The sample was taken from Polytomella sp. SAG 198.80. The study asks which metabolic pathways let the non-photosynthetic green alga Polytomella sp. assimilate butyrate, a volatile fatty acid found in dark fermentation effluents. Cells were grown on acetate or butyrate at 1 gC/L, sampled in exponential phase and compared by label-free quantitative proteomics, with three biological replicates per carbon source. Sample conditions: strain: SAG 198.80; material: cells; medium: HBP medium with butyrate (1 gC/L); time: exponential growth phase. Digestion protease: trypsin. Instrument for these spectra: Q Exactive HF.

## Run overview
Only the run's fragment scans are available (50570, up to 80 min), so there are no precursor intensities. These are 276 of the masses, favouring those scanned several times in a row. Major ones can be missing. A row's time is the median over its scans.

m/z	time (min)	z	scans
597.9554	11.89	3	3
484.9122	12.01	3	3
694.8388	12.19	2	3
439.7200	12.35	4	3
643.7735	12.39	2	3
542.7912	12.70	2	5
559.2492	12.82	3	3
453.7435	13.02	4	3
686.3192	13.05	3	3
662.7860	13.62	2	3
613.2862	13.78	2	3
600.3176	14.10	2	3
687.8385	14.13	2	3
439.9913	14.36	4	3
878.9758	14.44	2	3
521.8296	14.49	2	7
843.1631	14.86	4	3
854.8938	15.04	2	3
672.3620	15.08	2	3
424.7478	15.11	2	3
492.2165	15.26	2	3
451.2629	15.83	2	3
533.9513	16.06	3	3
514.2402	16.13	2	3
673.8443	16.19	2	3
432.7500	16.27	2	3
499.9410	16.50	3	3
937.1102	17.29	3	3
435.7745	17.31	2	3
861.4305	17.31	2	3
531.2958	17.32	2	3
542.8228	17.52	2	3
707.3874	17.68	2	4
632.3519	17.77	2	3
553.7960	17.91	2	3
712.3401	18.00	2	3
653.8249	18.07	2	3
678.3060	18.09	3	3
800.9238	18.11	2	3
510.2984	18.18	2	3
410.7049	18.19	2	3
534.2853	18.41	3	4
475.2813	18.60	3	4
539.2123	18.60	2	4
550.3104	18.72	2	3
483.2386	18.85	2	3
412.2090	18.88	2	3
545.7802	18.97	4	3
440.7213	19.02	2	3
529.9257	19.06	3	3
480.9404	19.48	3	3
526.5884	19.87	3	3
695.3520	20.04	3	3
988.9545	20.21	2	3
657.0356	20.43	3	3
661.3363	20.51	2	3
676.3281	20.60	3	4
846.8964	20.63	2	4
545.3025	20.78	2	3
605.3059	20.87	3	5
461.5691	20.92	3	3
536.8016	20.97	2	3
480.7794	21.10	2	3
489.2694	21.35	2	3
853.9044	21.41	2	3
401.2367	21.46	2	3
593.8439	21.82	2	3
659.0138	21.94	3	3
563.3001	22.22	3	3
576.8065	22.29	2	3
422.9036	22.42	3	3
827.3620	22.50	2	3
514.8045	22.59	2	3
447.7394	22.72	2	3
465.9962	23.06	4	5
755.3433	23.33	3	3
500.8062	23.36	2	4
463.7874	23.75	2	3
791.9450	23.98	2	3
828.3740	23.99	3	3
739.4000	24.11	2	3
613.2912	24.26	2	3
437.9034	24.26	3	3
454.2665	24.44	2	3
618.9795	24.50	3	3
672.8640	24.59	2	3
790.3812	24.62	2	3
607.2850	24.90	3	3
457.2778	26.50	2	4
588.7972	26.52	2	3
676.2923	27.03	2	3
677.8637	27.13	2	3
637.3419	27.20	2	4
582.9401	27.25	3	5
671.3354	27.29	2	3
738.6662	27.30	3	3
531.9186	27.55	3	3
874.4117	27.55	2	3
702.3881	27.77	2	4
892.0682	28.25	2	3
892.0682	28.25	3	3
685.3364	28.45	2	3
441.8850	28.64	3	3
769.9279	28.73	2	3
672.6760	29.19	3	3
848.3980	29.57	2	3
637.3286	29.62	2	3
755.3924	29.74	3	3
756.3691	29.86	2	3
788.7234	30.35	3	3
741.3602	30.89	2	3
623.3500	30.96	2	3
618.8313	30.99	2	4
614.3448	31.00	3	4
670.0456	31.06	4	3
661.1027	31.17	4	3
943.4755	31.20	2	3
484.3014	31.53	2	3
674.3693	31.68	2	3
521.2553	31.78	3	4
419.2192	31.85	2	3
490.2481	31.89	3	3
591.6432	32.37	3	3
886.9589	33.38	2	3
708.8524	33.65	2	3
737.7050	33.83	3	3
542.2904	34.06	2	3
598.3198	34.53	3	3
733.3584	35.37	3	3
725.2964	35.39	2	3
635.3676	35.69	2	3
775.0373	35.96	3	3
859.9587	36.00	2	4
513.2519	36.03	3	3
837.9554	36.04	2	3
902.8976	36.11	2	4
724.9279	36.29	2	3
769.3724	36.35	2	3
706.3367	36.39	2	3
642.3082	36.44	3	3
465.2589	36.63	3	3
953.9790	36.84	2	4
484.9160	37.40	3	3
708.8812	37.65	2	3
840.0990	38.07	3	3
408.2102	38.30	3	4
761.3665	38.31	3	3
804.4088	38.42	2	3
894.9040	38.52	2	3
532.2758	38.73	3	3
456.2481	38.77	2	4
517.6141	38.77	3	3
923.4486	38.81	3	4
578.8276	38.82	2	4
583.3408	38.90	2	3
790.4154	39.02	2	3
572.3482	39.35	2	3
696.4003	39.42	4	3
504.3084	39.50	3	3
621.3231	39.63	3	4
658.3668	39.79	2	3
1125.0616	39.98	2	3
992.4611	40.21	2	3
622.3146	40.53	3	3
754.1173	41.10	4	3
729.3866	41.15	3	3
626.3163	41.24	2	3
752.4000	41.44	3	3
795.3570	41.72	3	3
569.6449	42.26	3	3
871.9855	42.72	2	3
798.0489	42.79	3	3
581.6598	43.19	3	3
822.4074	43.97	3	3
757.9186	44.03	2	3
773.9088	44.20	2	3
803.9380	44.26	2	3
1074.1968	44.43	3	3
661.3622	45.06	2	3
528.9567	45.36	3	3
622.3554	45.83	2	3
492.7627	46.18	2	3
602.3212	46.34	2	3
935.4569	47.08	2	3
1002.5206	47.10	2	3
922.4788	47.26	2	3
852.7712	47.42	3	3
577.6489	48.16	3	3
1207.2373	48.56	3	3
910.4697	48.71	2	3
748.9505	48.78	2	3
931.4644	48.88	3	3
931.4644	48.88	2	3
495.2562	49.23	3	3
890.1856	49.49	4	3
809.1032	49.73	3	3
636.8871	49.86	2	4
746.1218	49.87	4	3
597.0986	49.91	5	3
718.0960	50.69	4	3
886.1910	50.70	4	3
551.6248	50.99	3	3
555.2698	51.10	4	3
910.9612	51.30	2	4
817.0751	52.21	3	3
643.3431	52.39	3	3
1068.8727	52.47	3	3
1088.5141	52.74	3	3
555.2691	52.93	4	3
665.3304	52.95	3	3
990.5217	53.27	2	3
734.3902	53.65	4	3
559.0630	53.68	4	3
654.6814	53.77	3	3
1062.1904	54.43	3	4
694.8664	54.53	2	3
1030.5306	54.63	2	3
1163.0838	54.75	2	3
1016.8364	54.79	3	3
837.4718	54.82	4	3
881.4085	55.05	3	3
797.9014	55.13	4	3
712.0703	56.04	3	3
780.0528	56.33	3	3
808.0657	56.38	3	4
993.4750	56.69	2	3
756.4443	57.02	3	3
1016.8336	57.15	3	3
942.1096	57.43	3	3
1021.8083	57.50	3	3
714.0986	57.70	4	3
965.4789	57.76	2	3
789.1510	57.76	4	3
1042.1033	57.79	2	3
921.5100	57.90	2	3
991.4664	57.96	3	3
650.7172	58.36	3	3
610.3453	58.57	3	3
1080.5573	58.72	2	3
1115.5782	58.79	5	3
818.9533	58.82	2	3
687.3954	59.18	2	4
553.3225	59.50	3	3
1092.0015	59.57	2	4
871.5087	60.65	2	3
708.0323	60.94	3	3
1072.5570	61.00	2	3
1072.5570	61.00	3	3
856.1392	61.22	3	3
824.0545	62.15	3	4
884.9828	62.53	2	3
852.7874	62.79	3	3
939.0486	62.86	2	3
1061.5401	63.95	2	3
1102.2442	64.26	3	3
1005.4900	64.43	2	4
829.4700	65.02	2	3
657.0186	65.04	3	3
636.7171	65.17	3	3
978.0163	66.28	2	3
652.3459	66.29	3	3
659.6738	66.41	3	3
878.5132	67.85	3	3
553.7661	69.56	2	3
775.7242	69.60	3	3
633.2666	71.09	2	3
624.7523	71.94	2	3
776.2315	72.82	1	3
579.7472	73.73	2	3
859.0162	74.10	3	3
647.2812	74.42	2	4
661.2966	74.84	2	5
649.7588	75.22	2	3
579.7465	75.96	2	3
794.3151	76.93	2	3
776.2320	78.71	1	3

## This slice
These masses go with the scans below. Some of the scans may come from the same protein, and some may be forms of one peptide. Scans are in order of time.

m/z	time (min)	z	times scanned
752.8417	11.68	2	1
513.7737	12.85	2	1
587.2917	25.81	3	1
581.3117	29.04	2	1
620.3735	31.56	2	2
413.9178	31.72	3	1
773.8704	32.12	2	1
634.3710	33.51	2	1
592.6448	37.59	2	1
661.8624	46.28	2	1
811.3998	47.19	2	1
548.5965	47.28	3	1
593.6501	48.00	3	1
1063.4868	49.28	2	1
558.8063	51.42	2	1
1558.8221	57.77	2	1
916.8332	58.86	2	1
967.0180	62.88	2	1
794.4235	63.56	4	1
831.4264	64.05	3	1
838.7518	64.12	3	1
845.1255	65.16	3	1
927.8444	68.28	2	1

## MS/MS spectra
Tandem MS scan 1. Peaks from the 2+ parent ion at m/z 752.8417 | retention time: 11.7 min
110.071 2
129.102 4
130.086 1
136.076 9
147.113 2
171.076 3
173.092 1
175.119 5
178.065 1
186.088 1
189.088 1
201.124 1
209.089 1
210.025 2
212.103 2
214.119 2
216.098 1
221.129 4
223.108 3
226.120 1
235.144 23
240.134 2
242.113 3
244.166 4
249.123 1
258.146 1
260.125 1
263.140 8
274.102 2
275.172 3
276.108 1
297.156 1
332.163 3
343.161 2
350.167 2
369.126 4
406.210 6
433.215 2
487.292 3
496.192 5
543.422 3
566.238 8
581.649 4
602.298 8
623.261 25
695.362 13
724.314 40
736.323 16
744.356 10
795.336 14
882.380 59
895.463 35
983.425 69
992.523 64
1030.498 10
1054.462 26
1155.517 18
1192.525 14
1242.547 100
Fragment matches: {"147.113": "y1 +K", "275.172": "y3 +GA", "406.210": "y4 +M", "566.238": "y5 +C(+57.02)", "623.261": "y6 +G", "724.314": "y7 +T", "795.336": "y8 +A", "882.380": "y9 +S", "983.425": "y10 +T", "1054.462": "y11 +A", "1155.517": "y12 +T", "1242.547": "y13 +S", "263.140": "b2 +YV", "350.167": "b3 +S", "129.102": "y1-H2O", "130.086": "y1-NH3", "201.124": "y2-NH3", "258.146": "y3-NH3", "332.163": "b3-H2O", "433.215": "b4-H2O", "235.144": "a2", "171.076": "int ST-H2O", "173.092": "int TA", "189.088": "int ST", "242.113": "int STA-H2O", "260.125": "int STA", "136.076": "immonium Y"}
Peptide: YVSTATSATGC(+57.02)MGAK
Chance of being right: 99%
Also possible: none

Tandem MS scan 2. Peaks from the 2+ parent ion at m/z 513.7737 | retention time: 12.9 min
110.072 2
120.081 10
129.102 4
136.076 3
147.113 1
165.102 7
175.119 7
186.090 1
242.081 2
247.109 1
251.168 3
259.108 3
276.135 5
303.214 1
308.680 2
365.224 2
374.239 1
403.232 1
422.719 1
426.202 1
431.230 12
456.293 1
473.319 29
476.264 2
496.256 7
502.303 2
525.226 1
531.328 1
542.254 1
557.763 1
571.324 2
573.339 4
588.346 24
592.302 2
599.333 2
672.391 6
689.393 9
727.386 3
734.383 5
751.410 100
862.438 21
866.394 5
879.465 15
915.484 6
Fragment matches: {"175.119": "y1 +R", "303.214": "y2 +K", "473.319": "y4 +GL", "588.346": "y5 +D", "751.410": "y6 +Y", "879.465": "y7 +Q", "276.135": "b2 +FQ", "456.293": "y4-NH3", "571.324": "y5-NH3", "734.383": "y6-NH3", "862.438": "y7-NH3", "431.230": "y7-H2O^2", "259.108": "b2-NH3", "120.081": "immonium F", "136.076": "immonium Y"}
Peptide: FQYDGLKR
Chance of being right: 99%
Also possible: none

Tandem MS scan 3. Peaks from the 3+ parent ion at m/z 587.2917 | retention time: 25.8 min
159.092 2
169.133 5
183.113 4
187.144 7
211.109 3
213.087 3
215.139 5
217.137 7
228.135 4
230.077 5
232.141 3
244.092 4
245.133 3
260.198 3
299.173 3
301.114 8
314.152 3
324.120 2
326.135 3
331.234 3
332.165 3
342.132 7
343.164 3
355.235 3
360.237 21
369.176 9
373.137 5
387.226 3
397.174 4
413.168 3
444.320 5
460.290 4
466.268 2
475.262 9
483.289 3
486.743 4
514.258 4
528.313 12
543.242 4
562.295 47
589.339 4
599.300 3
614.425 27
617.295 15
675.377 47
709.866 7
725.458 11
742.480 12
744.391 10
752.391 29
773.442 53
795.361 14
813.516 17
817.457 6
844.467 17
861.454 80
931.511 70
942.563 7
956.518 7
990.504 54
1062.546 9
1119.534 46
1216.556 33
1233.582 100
Fragment matches: {"232.141": "y2 +GR", "360.237": "y3 +K", "475.262": "y4 +D", "562.295": "y5 +S", "675.377": "y6 +L", "861.454": "y7 +W", "990.504": "y8 +E", "1119.534": "y9 +E", "1233.582": "y10 +N", "617.295": "y10^2", "228.135": "b2 +LN", "343.164": "b3 +D", "486.743": "y8-H2O^2", "1216.556": "y10-NH3", "211.109": "b2-NH3", "326.135": "b3-NH3", "397.174": "b4-NH3", "230.077": "int ND", "244.092": "int NE", "299.173": "int AIN", "301.114": "int NDA", "373.137": "int NEE", "159.092": "immonium W"}
Peptide: LNDAINEEWLSDKGR
Chance of being right: 99%
Also possible: none

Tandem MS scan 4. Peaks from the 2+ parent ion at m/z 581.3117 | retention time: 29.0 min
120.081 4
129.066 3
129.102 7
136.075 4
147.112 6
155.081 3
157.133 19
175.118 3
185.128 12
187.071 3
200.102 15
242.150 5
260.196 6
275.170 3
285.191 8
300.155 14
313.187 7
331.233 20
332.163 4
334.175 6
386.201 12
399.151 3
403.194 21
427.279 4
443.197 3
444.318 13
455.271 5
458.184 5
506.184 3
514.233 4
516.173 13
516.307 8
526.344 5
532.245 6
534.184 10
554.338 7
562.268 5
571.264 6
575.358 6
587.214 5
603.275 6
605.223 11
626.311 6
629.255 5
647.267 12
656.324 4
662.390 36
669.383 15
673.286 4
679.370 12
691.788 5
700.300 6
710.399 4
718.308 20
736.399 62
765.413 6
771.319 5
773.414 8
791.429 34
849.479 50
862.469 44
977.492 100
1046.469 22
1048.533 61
Fragment matches: {"147.112": "y1 +K", "260.196": "y2 +L", "331.233": "y3 +A", "444.318": "y4 +I", "575.358": "y5 +M", "662.390": "y6 +S", "791.429": "y7 +E", "862.469": "y8 +A", "977.492": "y9 +D", "1048.533": "y10 +A", "185.128": "b2 +LA", "300.155": "b3 +D", "718.308": "b7", "129.102": "y1-H2O", "773.414": "y7-H2O", "700.300": "b7-H2O", "157.133": "a2", "187.071": "int AD", "332.163": "int SMI"}
Peptide: LADAESMIALK
Chance of being right: 99%
Also possible: none

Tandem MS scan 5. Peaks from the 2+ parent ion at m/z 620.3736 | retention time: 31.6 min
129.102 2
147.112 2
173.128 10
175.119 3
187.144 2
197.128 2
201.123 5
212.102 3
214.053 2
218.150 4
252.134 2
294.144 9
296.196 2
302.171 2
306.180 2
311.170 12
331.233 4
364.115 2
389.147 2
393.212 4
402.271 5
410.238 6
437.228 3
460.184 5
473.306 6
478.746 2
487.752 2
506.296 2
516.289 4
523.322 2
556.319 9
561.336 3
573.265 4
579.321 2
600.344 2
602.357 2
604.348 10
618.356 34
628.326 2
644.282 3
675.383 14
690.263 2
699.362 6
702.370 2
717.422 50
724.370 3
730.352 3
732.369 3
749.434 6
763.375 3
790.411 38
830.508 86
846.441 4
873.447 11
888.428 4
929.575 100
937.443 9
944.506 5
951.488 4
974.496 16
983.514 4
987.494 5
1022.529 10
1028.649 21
Fragment matches: {"175.119": "y1 +R", "561.336": "y5", "618.356": "y6 +G", "717.422": "y7 +V", "830.508": "y8 +I", "929.575": "y9 +V", "1028.649": "y10 +V", "212.102": "b2 +NP", "311.170": "b3 +V", "410.238": "b4 +V", "523.322": "b5 +I", "600.344": "y6-H2O", "294.144": "b3-NH3", "393.212": "b4-NH3", "506.296": "b5-NH3", "197.128": "int PV", "296.196": "int PVV"}
Peptide: NPVVIVGSSVLR
Chance of being right: 99%
Also possible: none

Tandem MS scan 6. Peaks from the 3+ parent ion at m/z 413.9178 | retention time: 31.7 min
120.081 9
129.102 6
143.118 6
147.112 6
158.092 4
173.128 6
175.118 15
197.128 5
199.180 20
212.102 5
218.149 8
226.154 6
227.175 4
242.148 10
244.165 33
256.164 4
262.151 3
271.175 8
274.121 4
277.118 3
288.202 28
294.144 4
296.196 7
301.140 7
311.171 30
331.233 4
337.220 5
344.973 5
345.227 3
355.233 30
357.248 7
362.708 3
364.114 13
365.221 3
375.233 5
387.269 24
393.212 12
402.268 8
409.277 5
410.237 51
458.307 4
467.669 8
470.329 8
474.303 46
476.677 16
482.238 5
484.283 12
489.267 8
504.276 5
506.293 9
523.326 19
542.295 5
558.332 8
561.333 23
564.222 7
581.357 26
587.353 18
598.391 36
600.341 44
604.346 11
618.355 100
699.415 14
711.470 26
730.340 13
The same neutral mass as scan 5, at another charge and at about the same time. Recurring here: that scan's b2, b3, b4, b5, y1, y5 and y6.
Fragment matches: {"175.118": "y1 +R", "288.202": "y2 +L", "387.269": "y3 +V", "474.303": "y4 +S", "561.333": "y5 +S", "618.355": "y6 +G", "212.102": "b2 +NP", "311.171": "b3 +V", "410.237": "b4 +V", "523.326": "b5 +I", "158.092": "y1-NH3", "271.175": "y2-NH3", "600.341": "y6-H2O", "699.415": "y7-H2O", "294.144": "b3-NH3", "393.212": "b4-NH3", "506.293": "b5-NH3", "197.128": "int PV", "296.196": "int PVV", "409.277": "int PVVI"}
Peptide: NPVVIVGSSVLR
Chance of being right: 99%
Also possible: none

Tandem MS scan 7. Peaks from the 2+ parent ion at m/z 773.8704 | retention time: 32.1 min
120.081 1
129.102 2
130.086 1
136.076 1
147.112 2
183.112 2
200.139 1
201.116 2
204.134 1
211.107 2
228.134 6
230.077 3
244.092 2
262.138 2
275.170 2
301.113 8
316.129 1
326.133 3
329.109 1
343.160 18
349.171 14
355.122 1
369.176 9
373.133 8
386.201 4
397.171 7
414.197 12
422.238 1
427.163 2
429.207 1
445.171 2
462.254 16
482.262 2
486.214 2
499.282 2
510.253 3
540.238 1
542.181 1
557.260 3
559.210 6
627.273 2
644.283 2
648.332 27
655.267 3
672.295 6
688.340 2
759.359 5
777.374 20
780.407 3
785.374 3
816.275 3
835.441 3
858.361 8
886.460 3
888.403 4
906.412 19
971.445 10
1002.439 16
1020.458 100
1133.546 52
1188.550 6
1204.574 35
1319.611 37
Compared with scan 3, the neutral mass is about 213.13 Da lighter. The peaks in common include that scan's b2 and b3. Moved by the same mass: that scan's y3 to 147.112 (y1 here), y4 to 262.138 (y2 here), y5 to 349.171 (y3 here), y6 to 462.254 (y4 here), y7 to 648.332 (y5 here).
Fragment matches: {"147.112": "y1 +K", "262.138": "y2 +D", "349.171": "y3 +S", "462.254": "y4 +L", "648.332": "y5 +W", "777.374": "y6 +E", "906.412": "y7 +E", "1020.458": "y8 +N", "1133.546": "y9 +I", "1204.574": "y10 +A", "1319.611": "y11 +D", "228.134": "b2 +LN", "343.160": "b3 +D", "414.197": "b4 +A", "129.102": "y1-H2O", "130.086": "y1-NH3", "759.359": "y6-H2O", "888.403": "y7-H2O", "1002.439": "y8-H2O", "211.107": "b2-NH3", "326.133": "b3-NH3", "397.171": "b4-NH3", "510.253": "b5-NH3", "200.139": "a2", "386.201": "a4", "230.077": "int ND", "244.092": "int NE", "301.113": "int NDA", "316.129": "int EW", "355.122": "int NEE-H2O", "373.133": "int NEE", "445.171": "int EEW", "486.214": "int INEE", "559.210": "int NEEW"}
Peptide: LNDAINEEWLSDK
Chance of being right: 99%
Also possible: none

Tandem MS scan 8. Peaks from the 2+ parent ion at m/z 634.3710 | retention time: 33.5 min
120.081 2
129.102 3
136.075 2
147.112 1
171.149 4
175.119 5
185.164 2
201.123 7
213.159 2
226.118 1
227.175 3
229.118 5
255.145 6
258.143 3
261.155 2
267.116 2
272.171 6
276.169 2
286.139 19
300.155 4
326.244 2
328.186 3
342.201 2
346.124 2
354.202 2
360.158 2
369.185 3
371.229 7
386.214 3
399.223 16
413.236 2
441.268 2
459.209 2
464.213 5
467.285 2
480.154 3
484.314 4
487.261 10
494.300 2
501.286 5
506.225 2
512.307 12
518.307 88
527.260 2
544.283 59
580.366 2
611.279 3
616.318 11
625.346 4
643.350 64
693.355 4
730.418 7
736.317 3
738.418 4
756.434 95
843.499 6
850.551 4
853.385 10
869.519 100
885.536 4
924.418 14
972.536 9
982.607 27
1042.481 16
Fragment matches: {"175.119": "y1 +R", "272.171": "y2 +P", "386.214": "y3 +N", "487.261": "y4 +T", "544.283": "y5 +G", "643.350": "y6 +V", "756.434": "y7 +L", "869.519": "y8 +L", "982.607": "y9 +I", "286.139": "b3 +ADV", "399.223": "b4 +I", "512.307": "b5 +L", "255.145": "y2-NH3", "369.185": "y3-NH3", "527.260": "y5-NH3", "625.346": "y6-H2O", "738.418": "y7-H2O", "494.300": "b5-H2O", "258.143": "a3", "371.229": "a4", "484.314": "a5", "185.164": "int VI-CO", "213.159": "int VI", "227.175": "int IL", "326.244": "int VIL", "328.186": "int DVI", "441.268": "int DVIL"}
Peptide: ADVILLVGTNPR
Chance of being right: 99%
Also possible: none

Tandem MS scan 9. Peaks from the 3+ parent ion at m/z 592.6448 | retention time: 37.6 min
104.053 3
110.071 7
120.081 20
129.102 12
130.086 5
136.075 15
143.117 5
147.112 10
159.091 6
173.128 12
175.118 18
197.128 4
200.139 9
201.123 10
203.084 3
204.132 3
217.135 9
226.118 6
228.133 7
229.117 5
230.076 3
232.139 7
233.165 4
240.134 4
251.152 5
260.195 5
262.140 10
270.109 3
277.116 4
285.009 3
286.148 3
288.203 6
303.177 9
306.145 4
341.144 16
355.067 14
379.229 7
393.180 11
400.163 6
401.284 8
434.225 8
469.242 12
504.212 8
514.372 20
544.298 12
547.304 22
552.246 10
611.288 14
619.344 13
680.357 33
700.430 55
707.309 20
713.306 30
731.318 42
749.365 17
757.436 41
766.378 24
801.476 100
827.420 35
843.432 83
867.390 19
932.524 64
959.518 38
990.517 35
Fragment matches: {"175.118": "y1 +R", "288.203": "y2 +L", "401.284": "y3 +L", "514.372": "y4 +L", "700.430": "y6 +GE", "801.476": "y7 +T", "932.524": "y8 +M", "731.318": "b7", "713.306": "b7-H2O", "104.053": "immonium M"}
Peptide: KGEEEASIMTGELLLR
Chance of being right: 99%
Also possible: none

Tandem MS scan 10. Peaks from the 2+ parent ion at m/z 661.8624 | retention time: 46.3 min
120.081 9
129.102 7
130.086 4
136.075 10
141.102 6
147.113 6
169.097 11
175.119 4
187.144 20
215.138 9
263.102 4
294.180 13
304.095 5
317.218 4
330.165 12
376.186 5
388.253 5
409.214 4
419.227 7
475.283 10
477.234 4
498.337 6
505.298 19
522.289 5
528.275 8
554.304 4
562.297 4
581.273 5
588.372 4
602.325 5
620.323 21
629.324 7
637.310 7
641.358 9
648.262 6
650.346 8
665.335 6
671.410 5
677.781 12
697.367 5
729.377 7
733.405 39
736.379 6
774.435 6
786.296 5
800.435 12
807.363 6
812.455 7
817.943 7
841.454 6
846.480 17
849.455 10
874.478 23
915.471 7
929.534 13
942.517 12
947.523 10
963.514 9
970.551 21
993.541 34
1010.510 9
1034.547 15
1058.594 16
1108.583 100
Fragment matches: {"147.113": "y1 +K", "505.298": "y5", "620.323": "y6 +D", "733.405": "y7 +L", "1108.583": "y10 +DFI", "215.138": "b2 +TL", "330.165": "b3 +D", "477.234": "b4 +F", "129.102": "y1-H2O", "130.086": "y1-NH3", "187.144": "a2", "376.186": "int LDF", "120.081": "immonium F"}
Peptide: TLDFILDGTLSK
Chance of being right: 99%
Also possible: none

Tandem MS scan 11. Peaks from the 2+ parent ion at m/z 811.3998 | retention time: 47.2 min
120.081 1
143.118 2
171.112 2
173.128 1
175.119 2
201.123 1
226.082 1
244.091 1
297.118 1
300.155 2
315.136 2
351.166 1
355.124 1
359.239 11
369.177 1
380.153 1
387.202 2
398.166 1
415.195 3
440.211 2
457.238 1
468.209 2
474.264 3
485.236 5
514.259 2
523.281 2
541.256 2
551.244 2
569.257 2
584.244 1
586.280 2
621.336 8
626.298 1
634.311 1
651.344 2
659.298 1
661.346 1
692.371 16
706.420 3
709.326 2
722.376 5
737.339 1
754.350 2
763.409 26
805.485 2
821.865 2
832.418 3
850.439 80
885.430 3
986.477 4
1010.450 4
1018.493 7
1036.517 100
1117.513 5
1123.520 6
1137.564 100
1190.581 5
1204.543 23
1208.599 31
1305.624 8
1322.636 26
Fragment matches: {"175.119": "y1 +R", "359.239": "y3 +AI", "474.264": "y4 +D", "621.336": "y5 +F", "692.371": "y6 +A", "763.409": "y7 +A", "850.439": "y8 +S", "1036.517": "y9 +W", "1137.564": "y10 +T", "1208.599": "y11 +A", "1322.636": "y12 +N", "171.112": "b2 +GL", "300.155": "b3 +E", "485.236": "b5 +NA", "586.280": "b6 +T", "457.238": "y4-NH3", "1190.581": "y11-H2O", "1305.624": "y12-NH3", "468.209": "b5-NH3", "569.257": "b6-NH3", "754.350": "b7-H2O", "143.118": "a2", "226.082": "int EN-H2O", "244.091": "int EN", "120.081": "immonium F"}
Peptide: GLENATWSAAFDAIR
Chance of being right: 99%
Also possible: none

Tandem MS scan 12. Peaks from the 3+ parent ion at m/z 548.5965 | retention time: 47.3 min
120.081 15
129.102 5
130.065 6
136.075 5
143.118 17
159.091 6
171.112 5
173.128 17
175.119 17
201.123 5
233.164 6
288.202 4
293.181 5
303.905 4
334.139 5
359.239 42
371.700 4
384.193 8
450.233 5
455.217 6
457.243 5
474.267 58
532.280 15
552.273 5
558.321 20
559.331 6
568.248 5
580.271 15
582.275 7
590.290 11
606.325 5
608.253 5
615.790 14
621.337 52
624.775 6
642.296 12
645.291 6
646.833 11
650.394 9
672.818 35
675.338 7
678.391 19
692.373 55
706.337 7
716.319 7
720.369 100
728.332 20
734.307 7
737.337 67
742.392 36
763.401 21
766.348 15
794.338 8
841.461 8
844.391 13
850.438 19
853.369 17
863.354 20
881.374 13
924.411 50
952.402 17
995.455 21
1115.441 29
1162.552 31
Fragment matches: none
Peptide: no peptide assigned

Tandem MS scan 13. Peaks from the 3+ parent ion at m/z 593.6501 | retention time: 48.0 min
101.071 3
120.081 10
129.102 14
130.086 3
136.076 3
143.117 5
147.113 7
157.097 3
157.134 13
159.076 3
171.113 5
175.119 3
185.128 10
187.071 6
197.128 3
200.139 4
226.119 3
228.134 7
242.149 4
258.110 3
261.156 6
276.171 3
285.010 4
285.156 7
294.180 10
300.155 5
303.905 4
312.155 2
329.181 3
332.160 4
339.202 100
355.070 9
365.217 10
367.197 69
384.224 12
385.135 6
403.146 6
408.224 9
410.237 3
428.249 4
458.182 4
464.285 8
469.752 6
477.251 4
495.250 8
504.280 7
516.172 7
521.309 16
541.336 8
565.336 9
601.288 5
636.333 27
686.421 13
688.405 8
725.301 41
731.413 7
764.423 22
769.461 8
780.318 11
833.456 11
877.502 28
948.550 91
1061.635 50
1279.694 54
Against scan 4, this peptide measures about 617.32 Da heavier. The peaks in common include that scan's b2, b3 and y1. Moved by the same mass: scan 4's y3 to 948.550 (y8 here), y4 to 1061.635 (y9 here).
Fragment matches: {"147.113": "y1 +K", "261.156": "y2 +N", "408.224": "y3 +F", "521.309": "y4 +L", "636.333": "y5 +D", "764.423": "y6 +K", "948.550": "y8 +AL", "1061.635": "y9 +I", "185.128": "b2 +LA", "300.155": "b3 +D", "129.102": "y1-H2O", "130.086": "y1-NH3", "504.280": "y4-NH3", "157.134": "a2", "159.076": "int AD-CO", "187.071": "int AD", "258.110": "int ADA", "403.146": "int DAES", "428.249": "int ALKD", "120.081": "immonium F"}
Peptide: LADAESMIALKDLFNK
Chance of being right: 99%
Also possible: none

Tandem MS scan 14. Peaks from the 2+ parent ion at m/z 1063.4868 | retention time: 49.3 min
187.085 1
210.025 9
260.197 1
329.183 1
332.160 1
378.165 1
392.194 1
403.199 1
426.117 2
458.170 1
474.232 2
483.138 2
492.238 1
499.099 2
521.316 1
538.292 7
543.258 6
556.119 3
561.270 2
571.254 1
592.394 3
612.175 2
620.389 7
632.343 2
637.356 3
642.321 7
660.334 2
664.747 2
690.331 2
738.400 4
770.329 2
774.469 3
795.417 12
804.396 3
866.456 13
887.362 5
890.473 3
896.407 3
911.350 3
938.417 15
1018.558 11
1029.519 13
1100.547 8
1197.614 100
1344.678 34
Fragment matches: none
Peptide: unknown

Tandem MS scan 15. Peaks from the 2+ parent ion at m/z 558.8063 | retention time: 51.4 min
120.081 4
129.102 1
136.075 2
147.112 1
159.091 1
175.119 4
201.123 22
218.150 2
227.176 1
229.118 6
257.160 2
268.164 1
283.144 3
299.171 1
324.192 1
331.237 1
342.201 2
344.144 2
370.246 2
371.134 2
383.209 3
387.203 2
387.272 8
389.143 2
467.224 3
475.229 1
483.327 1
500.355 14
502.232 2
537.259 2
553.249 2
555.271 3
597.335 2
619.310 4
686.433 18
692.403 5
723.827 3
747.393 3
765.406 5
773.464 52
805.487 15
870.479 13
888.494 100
Fragment matches: {"175.119": "y1 +R", "387.272": "y3 +LV", "500.355": "y4 +L", "686.433": "y5 +W", "773.464": "y6 +S", "888.494": "y7 +D", "229.118": "b2 +DL", "344.144": "b3 +D", "257.160": "y2-NH3", "370.246": "y3-NH3", "483.327": "y4-NH3", "870.479": "y7-H2O", "201.123": "a2", "227.176": "int LL", "371.134": "int DSW-H2O", "387.203": "int SWL", "389.143": "int DSW", "502.232": "int LDSW", "159.091": "immonium W"}
Peptide: DLDSWLLVR
Chance of being right: 99%
Also possible: none

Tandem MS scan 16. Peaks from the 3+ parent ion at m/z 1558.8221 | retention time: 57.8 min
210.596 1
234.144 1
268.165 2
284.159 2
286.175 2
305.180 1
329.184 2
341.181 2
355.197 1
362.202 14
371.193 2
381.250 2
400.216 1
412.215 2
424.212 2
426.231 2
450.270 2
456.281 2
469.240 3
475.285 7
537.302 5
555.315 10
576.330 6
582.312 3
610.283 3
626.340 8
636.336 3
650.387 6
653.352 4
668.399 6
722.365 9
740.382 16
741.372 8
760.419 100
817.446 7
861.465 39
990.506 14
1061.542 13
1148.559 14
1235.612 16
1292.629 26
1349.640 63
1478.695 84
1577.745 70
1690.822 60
Fragment matches: none
Peptide: not identified

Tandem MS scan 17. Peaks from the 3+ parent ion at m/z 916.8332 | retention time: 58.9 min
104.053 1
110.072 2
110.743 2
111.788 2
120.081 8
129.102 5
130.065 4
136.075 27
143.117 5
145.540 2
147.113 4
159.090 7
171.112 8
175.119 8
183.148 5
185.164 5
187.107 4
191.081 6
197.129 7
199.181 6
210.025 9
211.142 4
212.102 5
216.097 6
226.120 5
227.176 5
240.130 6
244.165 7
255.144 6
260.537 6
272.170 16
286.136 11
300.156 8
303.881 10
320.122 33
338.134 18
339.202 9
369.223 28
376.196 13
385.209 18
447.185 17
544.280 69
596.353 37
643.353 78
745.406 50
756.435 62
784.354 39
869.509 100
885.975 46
Fragment matches: {"175.119": "y1 +R", "272.170": "y2 +P", "544.280": "y5 +GTN", "643.353": "y6 +V", "756.435": "y7 +L", "869.509": "y8 +L", "338.134": "b3 +SSY", "255.144": "y2-NH3", "320.122": "b3-H2O", "199.181": "int IL-CO", "212.102": "int NP", "216.097": "int TN", "227.176": "int IL", "300.156": "int IAN(+0.98)", "136.075": "immonium Y"}
Peptide: SSYIAN(+0.98)TTIASIEKADVILLVGTNPR isolated at M+1
Chance of being right: 70%
Also possible: SSYIANTTIASIEKADVILLVGTNPR isolated at M+2 (20%)

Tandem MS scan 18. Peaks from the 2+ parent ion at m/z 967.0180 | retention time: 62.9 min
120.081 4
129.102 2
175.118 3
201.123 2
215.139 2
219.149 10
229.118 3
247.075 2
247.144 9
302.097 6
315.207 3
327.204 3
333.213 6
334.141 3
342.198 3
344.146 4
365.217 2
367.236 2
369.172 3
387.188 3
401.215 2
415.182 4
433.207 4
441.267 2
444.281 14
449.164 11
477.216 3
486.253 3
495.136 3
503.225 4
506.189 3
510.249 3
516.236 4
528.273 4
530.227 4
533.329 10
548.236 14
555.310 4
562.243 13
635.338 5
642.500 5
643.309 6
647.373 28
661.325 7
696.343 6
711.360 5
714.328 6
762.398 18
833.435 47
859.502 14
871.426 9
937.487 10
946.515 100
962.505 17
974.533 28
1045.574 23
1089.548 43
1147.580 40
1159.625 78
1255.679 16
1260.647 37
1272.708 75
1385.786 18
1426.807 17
Fragment matches: {"333.213": "y3 +SVK", "533.329": "y5 +SL", "647.373": "y6 +N", "762.398": "y7 +D", "833.435": "y8 +A", "946.515": "y9 +L", "1045.574": "y10 +V", "1159.625": "y11 +N", "1272.708": "y12 +L", "1385.786": "y13 +I", "247.144": "b2 +VF", "433.207": "b4 +AD", "548.236": "b5 +D", "661.325": "b6 +I", "129.102": "y1-H2O", "315.207": "y3-H2O", "1255.679": "y12-NH3", "530.227": "b5-H2O", "643.309": "b6-H2O", "871.426": "b8-NH3", "219.149": "a2", "201.123": "int SL", "229.118": "int DI", "302.097": "int ADD", "327.204": "int LNV", "334.141": "int FAD", "344.146": "int DDI", "415.182": "int ADDI", "449.164": "int FADD", "120.081": "immonium F"}
Peptide: VFADDILNVLADNSLSVK
Chance of being right: 99%
Also possible: none

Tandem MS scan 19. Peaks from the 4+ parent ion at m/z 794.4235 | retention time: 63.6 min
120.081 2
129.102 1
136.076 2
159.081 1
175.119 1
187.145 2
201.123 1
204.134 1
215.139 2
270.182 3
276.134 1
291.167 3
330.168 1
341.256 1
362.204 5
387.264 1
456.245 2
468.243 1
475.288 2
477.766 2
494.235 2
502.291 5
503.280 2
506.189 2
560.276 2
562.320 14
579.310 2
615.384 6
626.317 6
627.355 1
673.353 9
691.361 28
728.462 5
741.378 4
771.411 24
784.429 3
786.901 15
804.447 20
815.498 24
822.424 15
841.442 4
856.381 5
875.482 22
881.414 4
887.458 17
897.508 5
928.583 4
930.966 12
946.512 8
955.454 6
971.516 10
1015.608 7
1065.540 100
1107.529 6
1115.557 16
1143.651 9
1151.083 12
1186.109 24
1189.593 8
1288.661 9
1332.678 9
Fragment matches: {"204.134": "y2 +GK", "291.167": "y3 +S", "362.204": "y4 +A", "475.288": "y5 +L", "562.320": "y6 +S", "691.361": "y7 +E", "804.447": "y8 +L", "875.482": "y9 +A", "946.512": "y10 +A", "1288.661": "y14", "270.182": "b3 +VGL", "897.508": "b9", "887.458": "b16^2", "1065.540": "b20^2", "1186.109": "b23^2 +VAA", "673.353": "y7-H2O", "129.102": "a2", "187.145": "int LT-CO", "201.123": "int SL", "215.139": "int LT", "330.168": "int DLT", "136.076": "immonium Y"}
Peptide: VGLVGEKVDLTYAYQHLGADVAALESLASGK
Chance of being right: 90%
Also possible: none

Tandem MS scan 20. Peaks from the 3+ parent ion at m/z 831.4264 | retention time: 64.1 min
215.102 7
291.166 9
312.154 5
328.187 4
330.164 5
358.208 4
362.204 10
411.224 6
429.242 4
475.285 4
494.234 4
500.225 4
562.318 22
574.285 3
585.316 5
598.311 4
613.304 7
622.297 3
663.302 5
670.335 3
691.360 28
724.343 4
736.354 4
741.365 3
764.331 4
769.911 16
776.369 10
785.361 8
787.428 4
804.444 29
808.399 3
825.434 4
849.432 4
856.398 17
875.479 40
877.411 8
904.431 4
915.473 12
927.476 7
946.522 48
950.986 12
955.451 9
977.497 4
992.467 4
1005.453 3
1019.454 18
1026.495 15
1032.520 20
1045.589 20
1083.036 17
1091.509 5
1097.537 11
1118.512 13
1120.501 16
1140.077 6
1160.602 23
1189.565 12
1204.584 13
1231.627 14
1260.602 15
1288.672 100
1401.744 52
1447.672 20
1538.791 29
Relative to scan 19, the neutral mass is about 682.41 Da lighter. Shared peaks include that scan's y4, y5, y6, y7, y8, y9, y10 and y14. Moved by the same mass, divided by the ion's charge: that scan's b9 to 215.102 (b2 here), b20^2 to 724.343 (b13^2 here).
Fragment matches: {"291.166": "y3 +SGK", "362.204": "y4 +A", "475.285": "y5 +L", "562.318": "y6 +S", "691.360": "y7 +E", "804.444": "y8 +L", "875.479": "y9 +A", "946.522": "y10 +A", "1045.589": "y11 +V", "1160.602": "y12 +D", "1288.672": "y14 +GA", "1401.744": "y15 +L", "1538.791": "y16 +H", "769.911": "y16^2", "915.473": "y18^2 +YQ", "950.986": "y19^2 +A", "1032.520": "y20^2 +Y", "1083.036": "y21^2 +T", "215.102": "b2 +VD", "328.187": "b3 +L", "1091.509": "b9", "1204.584": "b10 +L", "1447.672": "b13 +GAD", "724.343": "b13^2", "787.428": "y8-NH3", "411.224": "b4-H2O", "574.285": "b5-H2O", "808.399": "b7-H2O", "622.297": "b11-H2O^2", "825.434": "precursor-H2O^3", "312.154": "int DLT-H2O", "330.164": "int DLT", "500.225": "int AYQH"}
Peptide: VDLTYAYQHLGADVAALESLASGK
Chance of being right: 99%
Also possible: none

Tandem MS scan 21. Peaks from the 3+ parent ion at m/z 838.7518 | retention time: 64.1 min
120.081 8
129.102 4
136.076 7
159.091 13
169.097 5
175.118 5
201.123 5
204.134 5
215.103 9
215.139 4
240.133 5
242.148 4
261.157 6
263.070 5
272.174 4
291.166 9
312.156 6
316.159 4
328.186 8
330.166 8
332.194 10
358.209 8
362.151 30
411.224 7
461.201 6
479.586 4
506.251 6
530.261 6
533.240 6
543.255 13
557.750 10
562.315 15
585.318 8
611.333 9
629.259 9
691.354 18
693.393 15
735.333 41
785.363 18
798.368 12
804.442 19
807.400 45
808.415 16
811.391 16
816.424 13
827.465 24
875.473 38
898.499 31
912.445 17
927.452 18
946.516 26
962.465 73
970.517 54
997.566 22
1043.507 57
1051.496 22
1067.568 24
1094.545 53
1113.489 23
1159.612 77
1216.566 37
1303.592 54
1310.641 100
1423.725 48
Against scan 20, this peptide measures about 21.98 Da heavier. Recurring here: that scan's b2, b3, y3, y6, y7, y8, y9 and y10. Shifted by that mass, divided by the ion's charge: that scan's b13^2 to 735.333, y14 to 1310.641, y15 to 1423.725, y20^2 to 1043.507.
Fragment matches: {"204.134": "y2 +GK", "291.166": "y3 +S", "562.315": "y6 +SLA", "691.354": "y7 +E", "804.442": "y8 +L", "875.473": "y9 +A", "946.516": "y10 +A", "1310.641": "y14", "1423.725": "y15 +L", "1043.507": "y20^2", "215.103": "b2 +VD", "328.186": "b3 +L", "735.333": "b13^2", "912.445": "b17^2", "129.102": "y1-H2O", "411.224": "b4-H2O", "811.391": "b15-H2O^2", "242.148": "int LGA", "312.156": "int DLT-H2O", "330.166": "int DLT", "136.076": "immonium Y"}
Peptide: VDLTYAYQHLGADVAALESLASGK plus a sodium ion in place of a proton (+21.982 Da), site not determined
Chance of being right: 90%
Also possible: none

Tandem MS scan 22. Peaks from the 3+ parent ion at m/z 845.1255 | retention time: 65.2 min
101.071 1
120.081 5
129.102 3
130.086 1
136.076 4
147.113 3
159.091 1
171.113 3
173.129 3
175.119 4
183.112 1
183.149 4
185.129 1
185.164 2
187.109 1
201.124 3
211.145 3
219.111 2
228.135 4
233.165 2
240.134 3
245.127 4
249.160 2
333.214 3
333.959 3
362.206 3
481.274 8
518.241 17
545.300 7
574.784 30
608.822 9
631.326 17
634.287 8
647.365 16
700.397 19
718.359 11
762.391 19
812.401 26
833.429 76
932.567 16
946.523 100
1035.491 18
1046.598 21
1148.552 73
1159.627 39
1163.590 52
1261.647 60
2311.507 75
Relative to scan 18, the neutral mass is about 600.33 Da heavier. Recurring here: scan 18's y3, y6, y7, y8, y9 and y11. Shifted by that mass: that scan's b5 to 1148.552 (b10 here), b6 to 1261.647 (b11 here).
Fragment matches: {"147.113": "y1 +K", "333.214": "y3 +SV", "647.365": "y6 +NSL", "762.391": "y7 +D", "833.429": "y8 +A", "946.523": "y9 +L", "1159.627": "y11 +NV", "211.145": "b2 +IP", "700.397": "b6", "1148.552": "b10", "574.784": "b10^2", "1261.647": "b11 +I", "631.326": "b11^2", "129.102": "y1-H2O", "130.086": "y1-NH3", "183.149": "a2", "173.129": "int SL-CO", "183.112": "int SL-H2O", "185.129": "int LA", "187.109": "int SV", "201.124": "int SL", "219.111": "int FA", "228.135": "int LN", "245.127": "int PF", "120.081": "immonium F"}
Peptide: IPFDKVFADDILNVLADNSLSVK
Chance of being right: 99%
Also possible: none

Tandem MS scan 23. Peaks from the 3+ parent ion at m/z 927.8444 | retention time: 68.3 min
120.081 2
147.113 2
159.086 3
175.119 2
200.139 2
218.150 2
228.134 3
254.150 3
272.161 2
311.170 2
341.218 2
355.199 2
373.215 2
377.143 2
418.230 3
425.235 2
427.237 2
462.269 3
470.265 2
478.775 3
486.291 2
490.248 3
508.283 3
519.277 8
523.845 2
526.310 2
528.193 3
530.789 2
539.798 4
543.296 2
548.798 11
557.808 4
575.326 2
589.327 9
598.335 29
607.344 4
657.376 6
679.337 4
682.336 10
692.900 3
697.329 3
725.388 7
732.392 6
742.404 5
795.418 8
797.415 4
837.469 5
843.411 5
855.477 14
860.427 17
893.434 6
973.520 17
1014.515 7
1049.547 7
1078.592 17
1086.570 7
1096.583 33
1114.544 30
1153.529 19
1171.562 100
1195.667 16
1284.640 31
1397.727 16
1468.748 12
Fragment matches: none
Peptide: unassigned

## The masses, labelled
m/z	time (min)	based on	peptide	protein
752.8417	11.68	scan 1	YVSTATSATGC(+57.02)MGAK	Uridine diphosphate glucose pyrophosphatase NUDT14 (A0A7S0UJ76)
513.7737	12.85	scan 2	FQYDGLKR	4Fe-4S Mo/W bis-MGD-type domain-containing protein (A0A7S0YAQ0)
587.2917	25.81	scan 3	LNDAINEEWLSDKGR	4Fe-4S Mo/W bis-MGD-type domain-containing protein (A0A7S0YAQ0)
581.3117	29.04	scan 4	LADAESMIALK	4Fe-4S Mo/W bis-MGD-type domain-containing protein (A0A7S0YAQ0)
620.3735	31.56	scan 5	NPVVIVGSSVLR	4Fe-4S Mo/W bis-MGD-type domain-containing protein (A0A7S0YAQ0)
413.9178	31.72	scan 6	NPVVIVGSSVLR	4Fe-4S Mo/W bis-MGD-type domain-containing protein (A0A7S0YAQ0)
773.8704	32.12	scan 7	LNDAINEEWLSDK	4Fe-4S Mo/W bis-MGD-type domain-containing protein (A0A7S0YAQ0)
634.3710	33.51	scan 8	ADVILLVGTNPR	4Fe-4S Mo/W bis-MGD-type domain-containing protein (A0A7S0YAQ0)
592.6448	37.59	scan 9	KGEEEASIMTGELLLR	Uridine diphosphate glucose pyrophosphatase NUDT14 (A0A7S0UJ76)
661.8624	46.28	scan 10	TLDFILDGTLSK	Uridine diphosphate glucose pyrophosphatase NUDT14 (A0A7S0UJ76)
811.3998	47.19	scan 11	GLENATWSAAFDAIR	4Fe-4S Mo/W bis-MGD-type domain-containing protein (A0A7S0YAQ0)
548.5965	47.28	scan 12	unknown	-
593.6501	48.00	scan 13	LADAESMIALKDLFNK	4Fe-4S Mo/W bis-MGD-type domain-containing protein (A0A7S0YAQ0)
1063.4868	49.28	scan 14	unknown	-
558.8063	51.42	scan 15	DLDSWLLVR	Uridine diphosphate glucose pyrophosphatase NUDT14 (A0A7S0UJ76)
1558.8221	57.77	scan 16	unknown	-
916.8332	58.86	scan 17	SSYIAN(+0.98)TTIASIEKADVILLVGTNPR isolated at M+1 (uncertain)	4Fe-4S Mo/W bis-MGD-type domain-containing protein (A0A7S0YAQ0)
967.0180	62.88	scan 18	VFADDILNVLADNSLSVK	Uncharacterized protein (A0A7S0V208)
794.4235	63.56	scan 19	VGLVGEKVDLTYAYQHLGADVAALESLASGK	4Fe-4S Mo/W bis-MGD-type domain-containing protein (A0A7S0YAQ0)
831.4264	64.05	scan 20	VDLTYAYQHLGADVAALESLASGK	4Fe-4S Mo/W bis-MGD-type domain-containing protein (A0A7S0YAQ0)
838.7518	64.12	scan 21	VDLTYAYQHLGADVAALESLASGK with a sodium ion in place of a proton (+21.982 Da); the site is not settled	4Fe-4S Mo/W bis-MGD-type domain-containing protein (A0A7S0YAQ0)
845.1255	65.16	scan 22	IPFDKVFADDILNVLADNSLSVK	Uncharacterized protein (A0A7S0V208)
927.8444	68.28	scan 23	unknown	-

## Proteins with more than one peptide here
- Scans 1, 9, 10 and 15: 4 peptides of Uridine diphosphate glucose pyrophosphatase NUDT14 (PPAR00522_LOCUS682, A0A7S0UJ76, Polytomella parva). These scans cover residues 137-145, 214-228, 268-279 and 300-315 of its 320 residues.
- Scans 2, 3, 4, 5, 6, 7, 8, 11, 13, 17, 19, 20 and 21: 11 peptides of 4Fe-4S Mo/W bis-MGD-type domain-containing protein (PPAR00522_LOCUS2517, A0A7S0YAQ0, Polytomella parva). These scans cover residues 14-36, 49-63, 81-96, 117-142, 162-192 and 204-215 of its 445 residues.
- Scans 18 and 22: 2 peptides of Uncharacterized protein (PPAR00522_LOCUS11504, A0A7S0V208, Polytomella parva). These scans cover residues 65-87 of its 238 residues.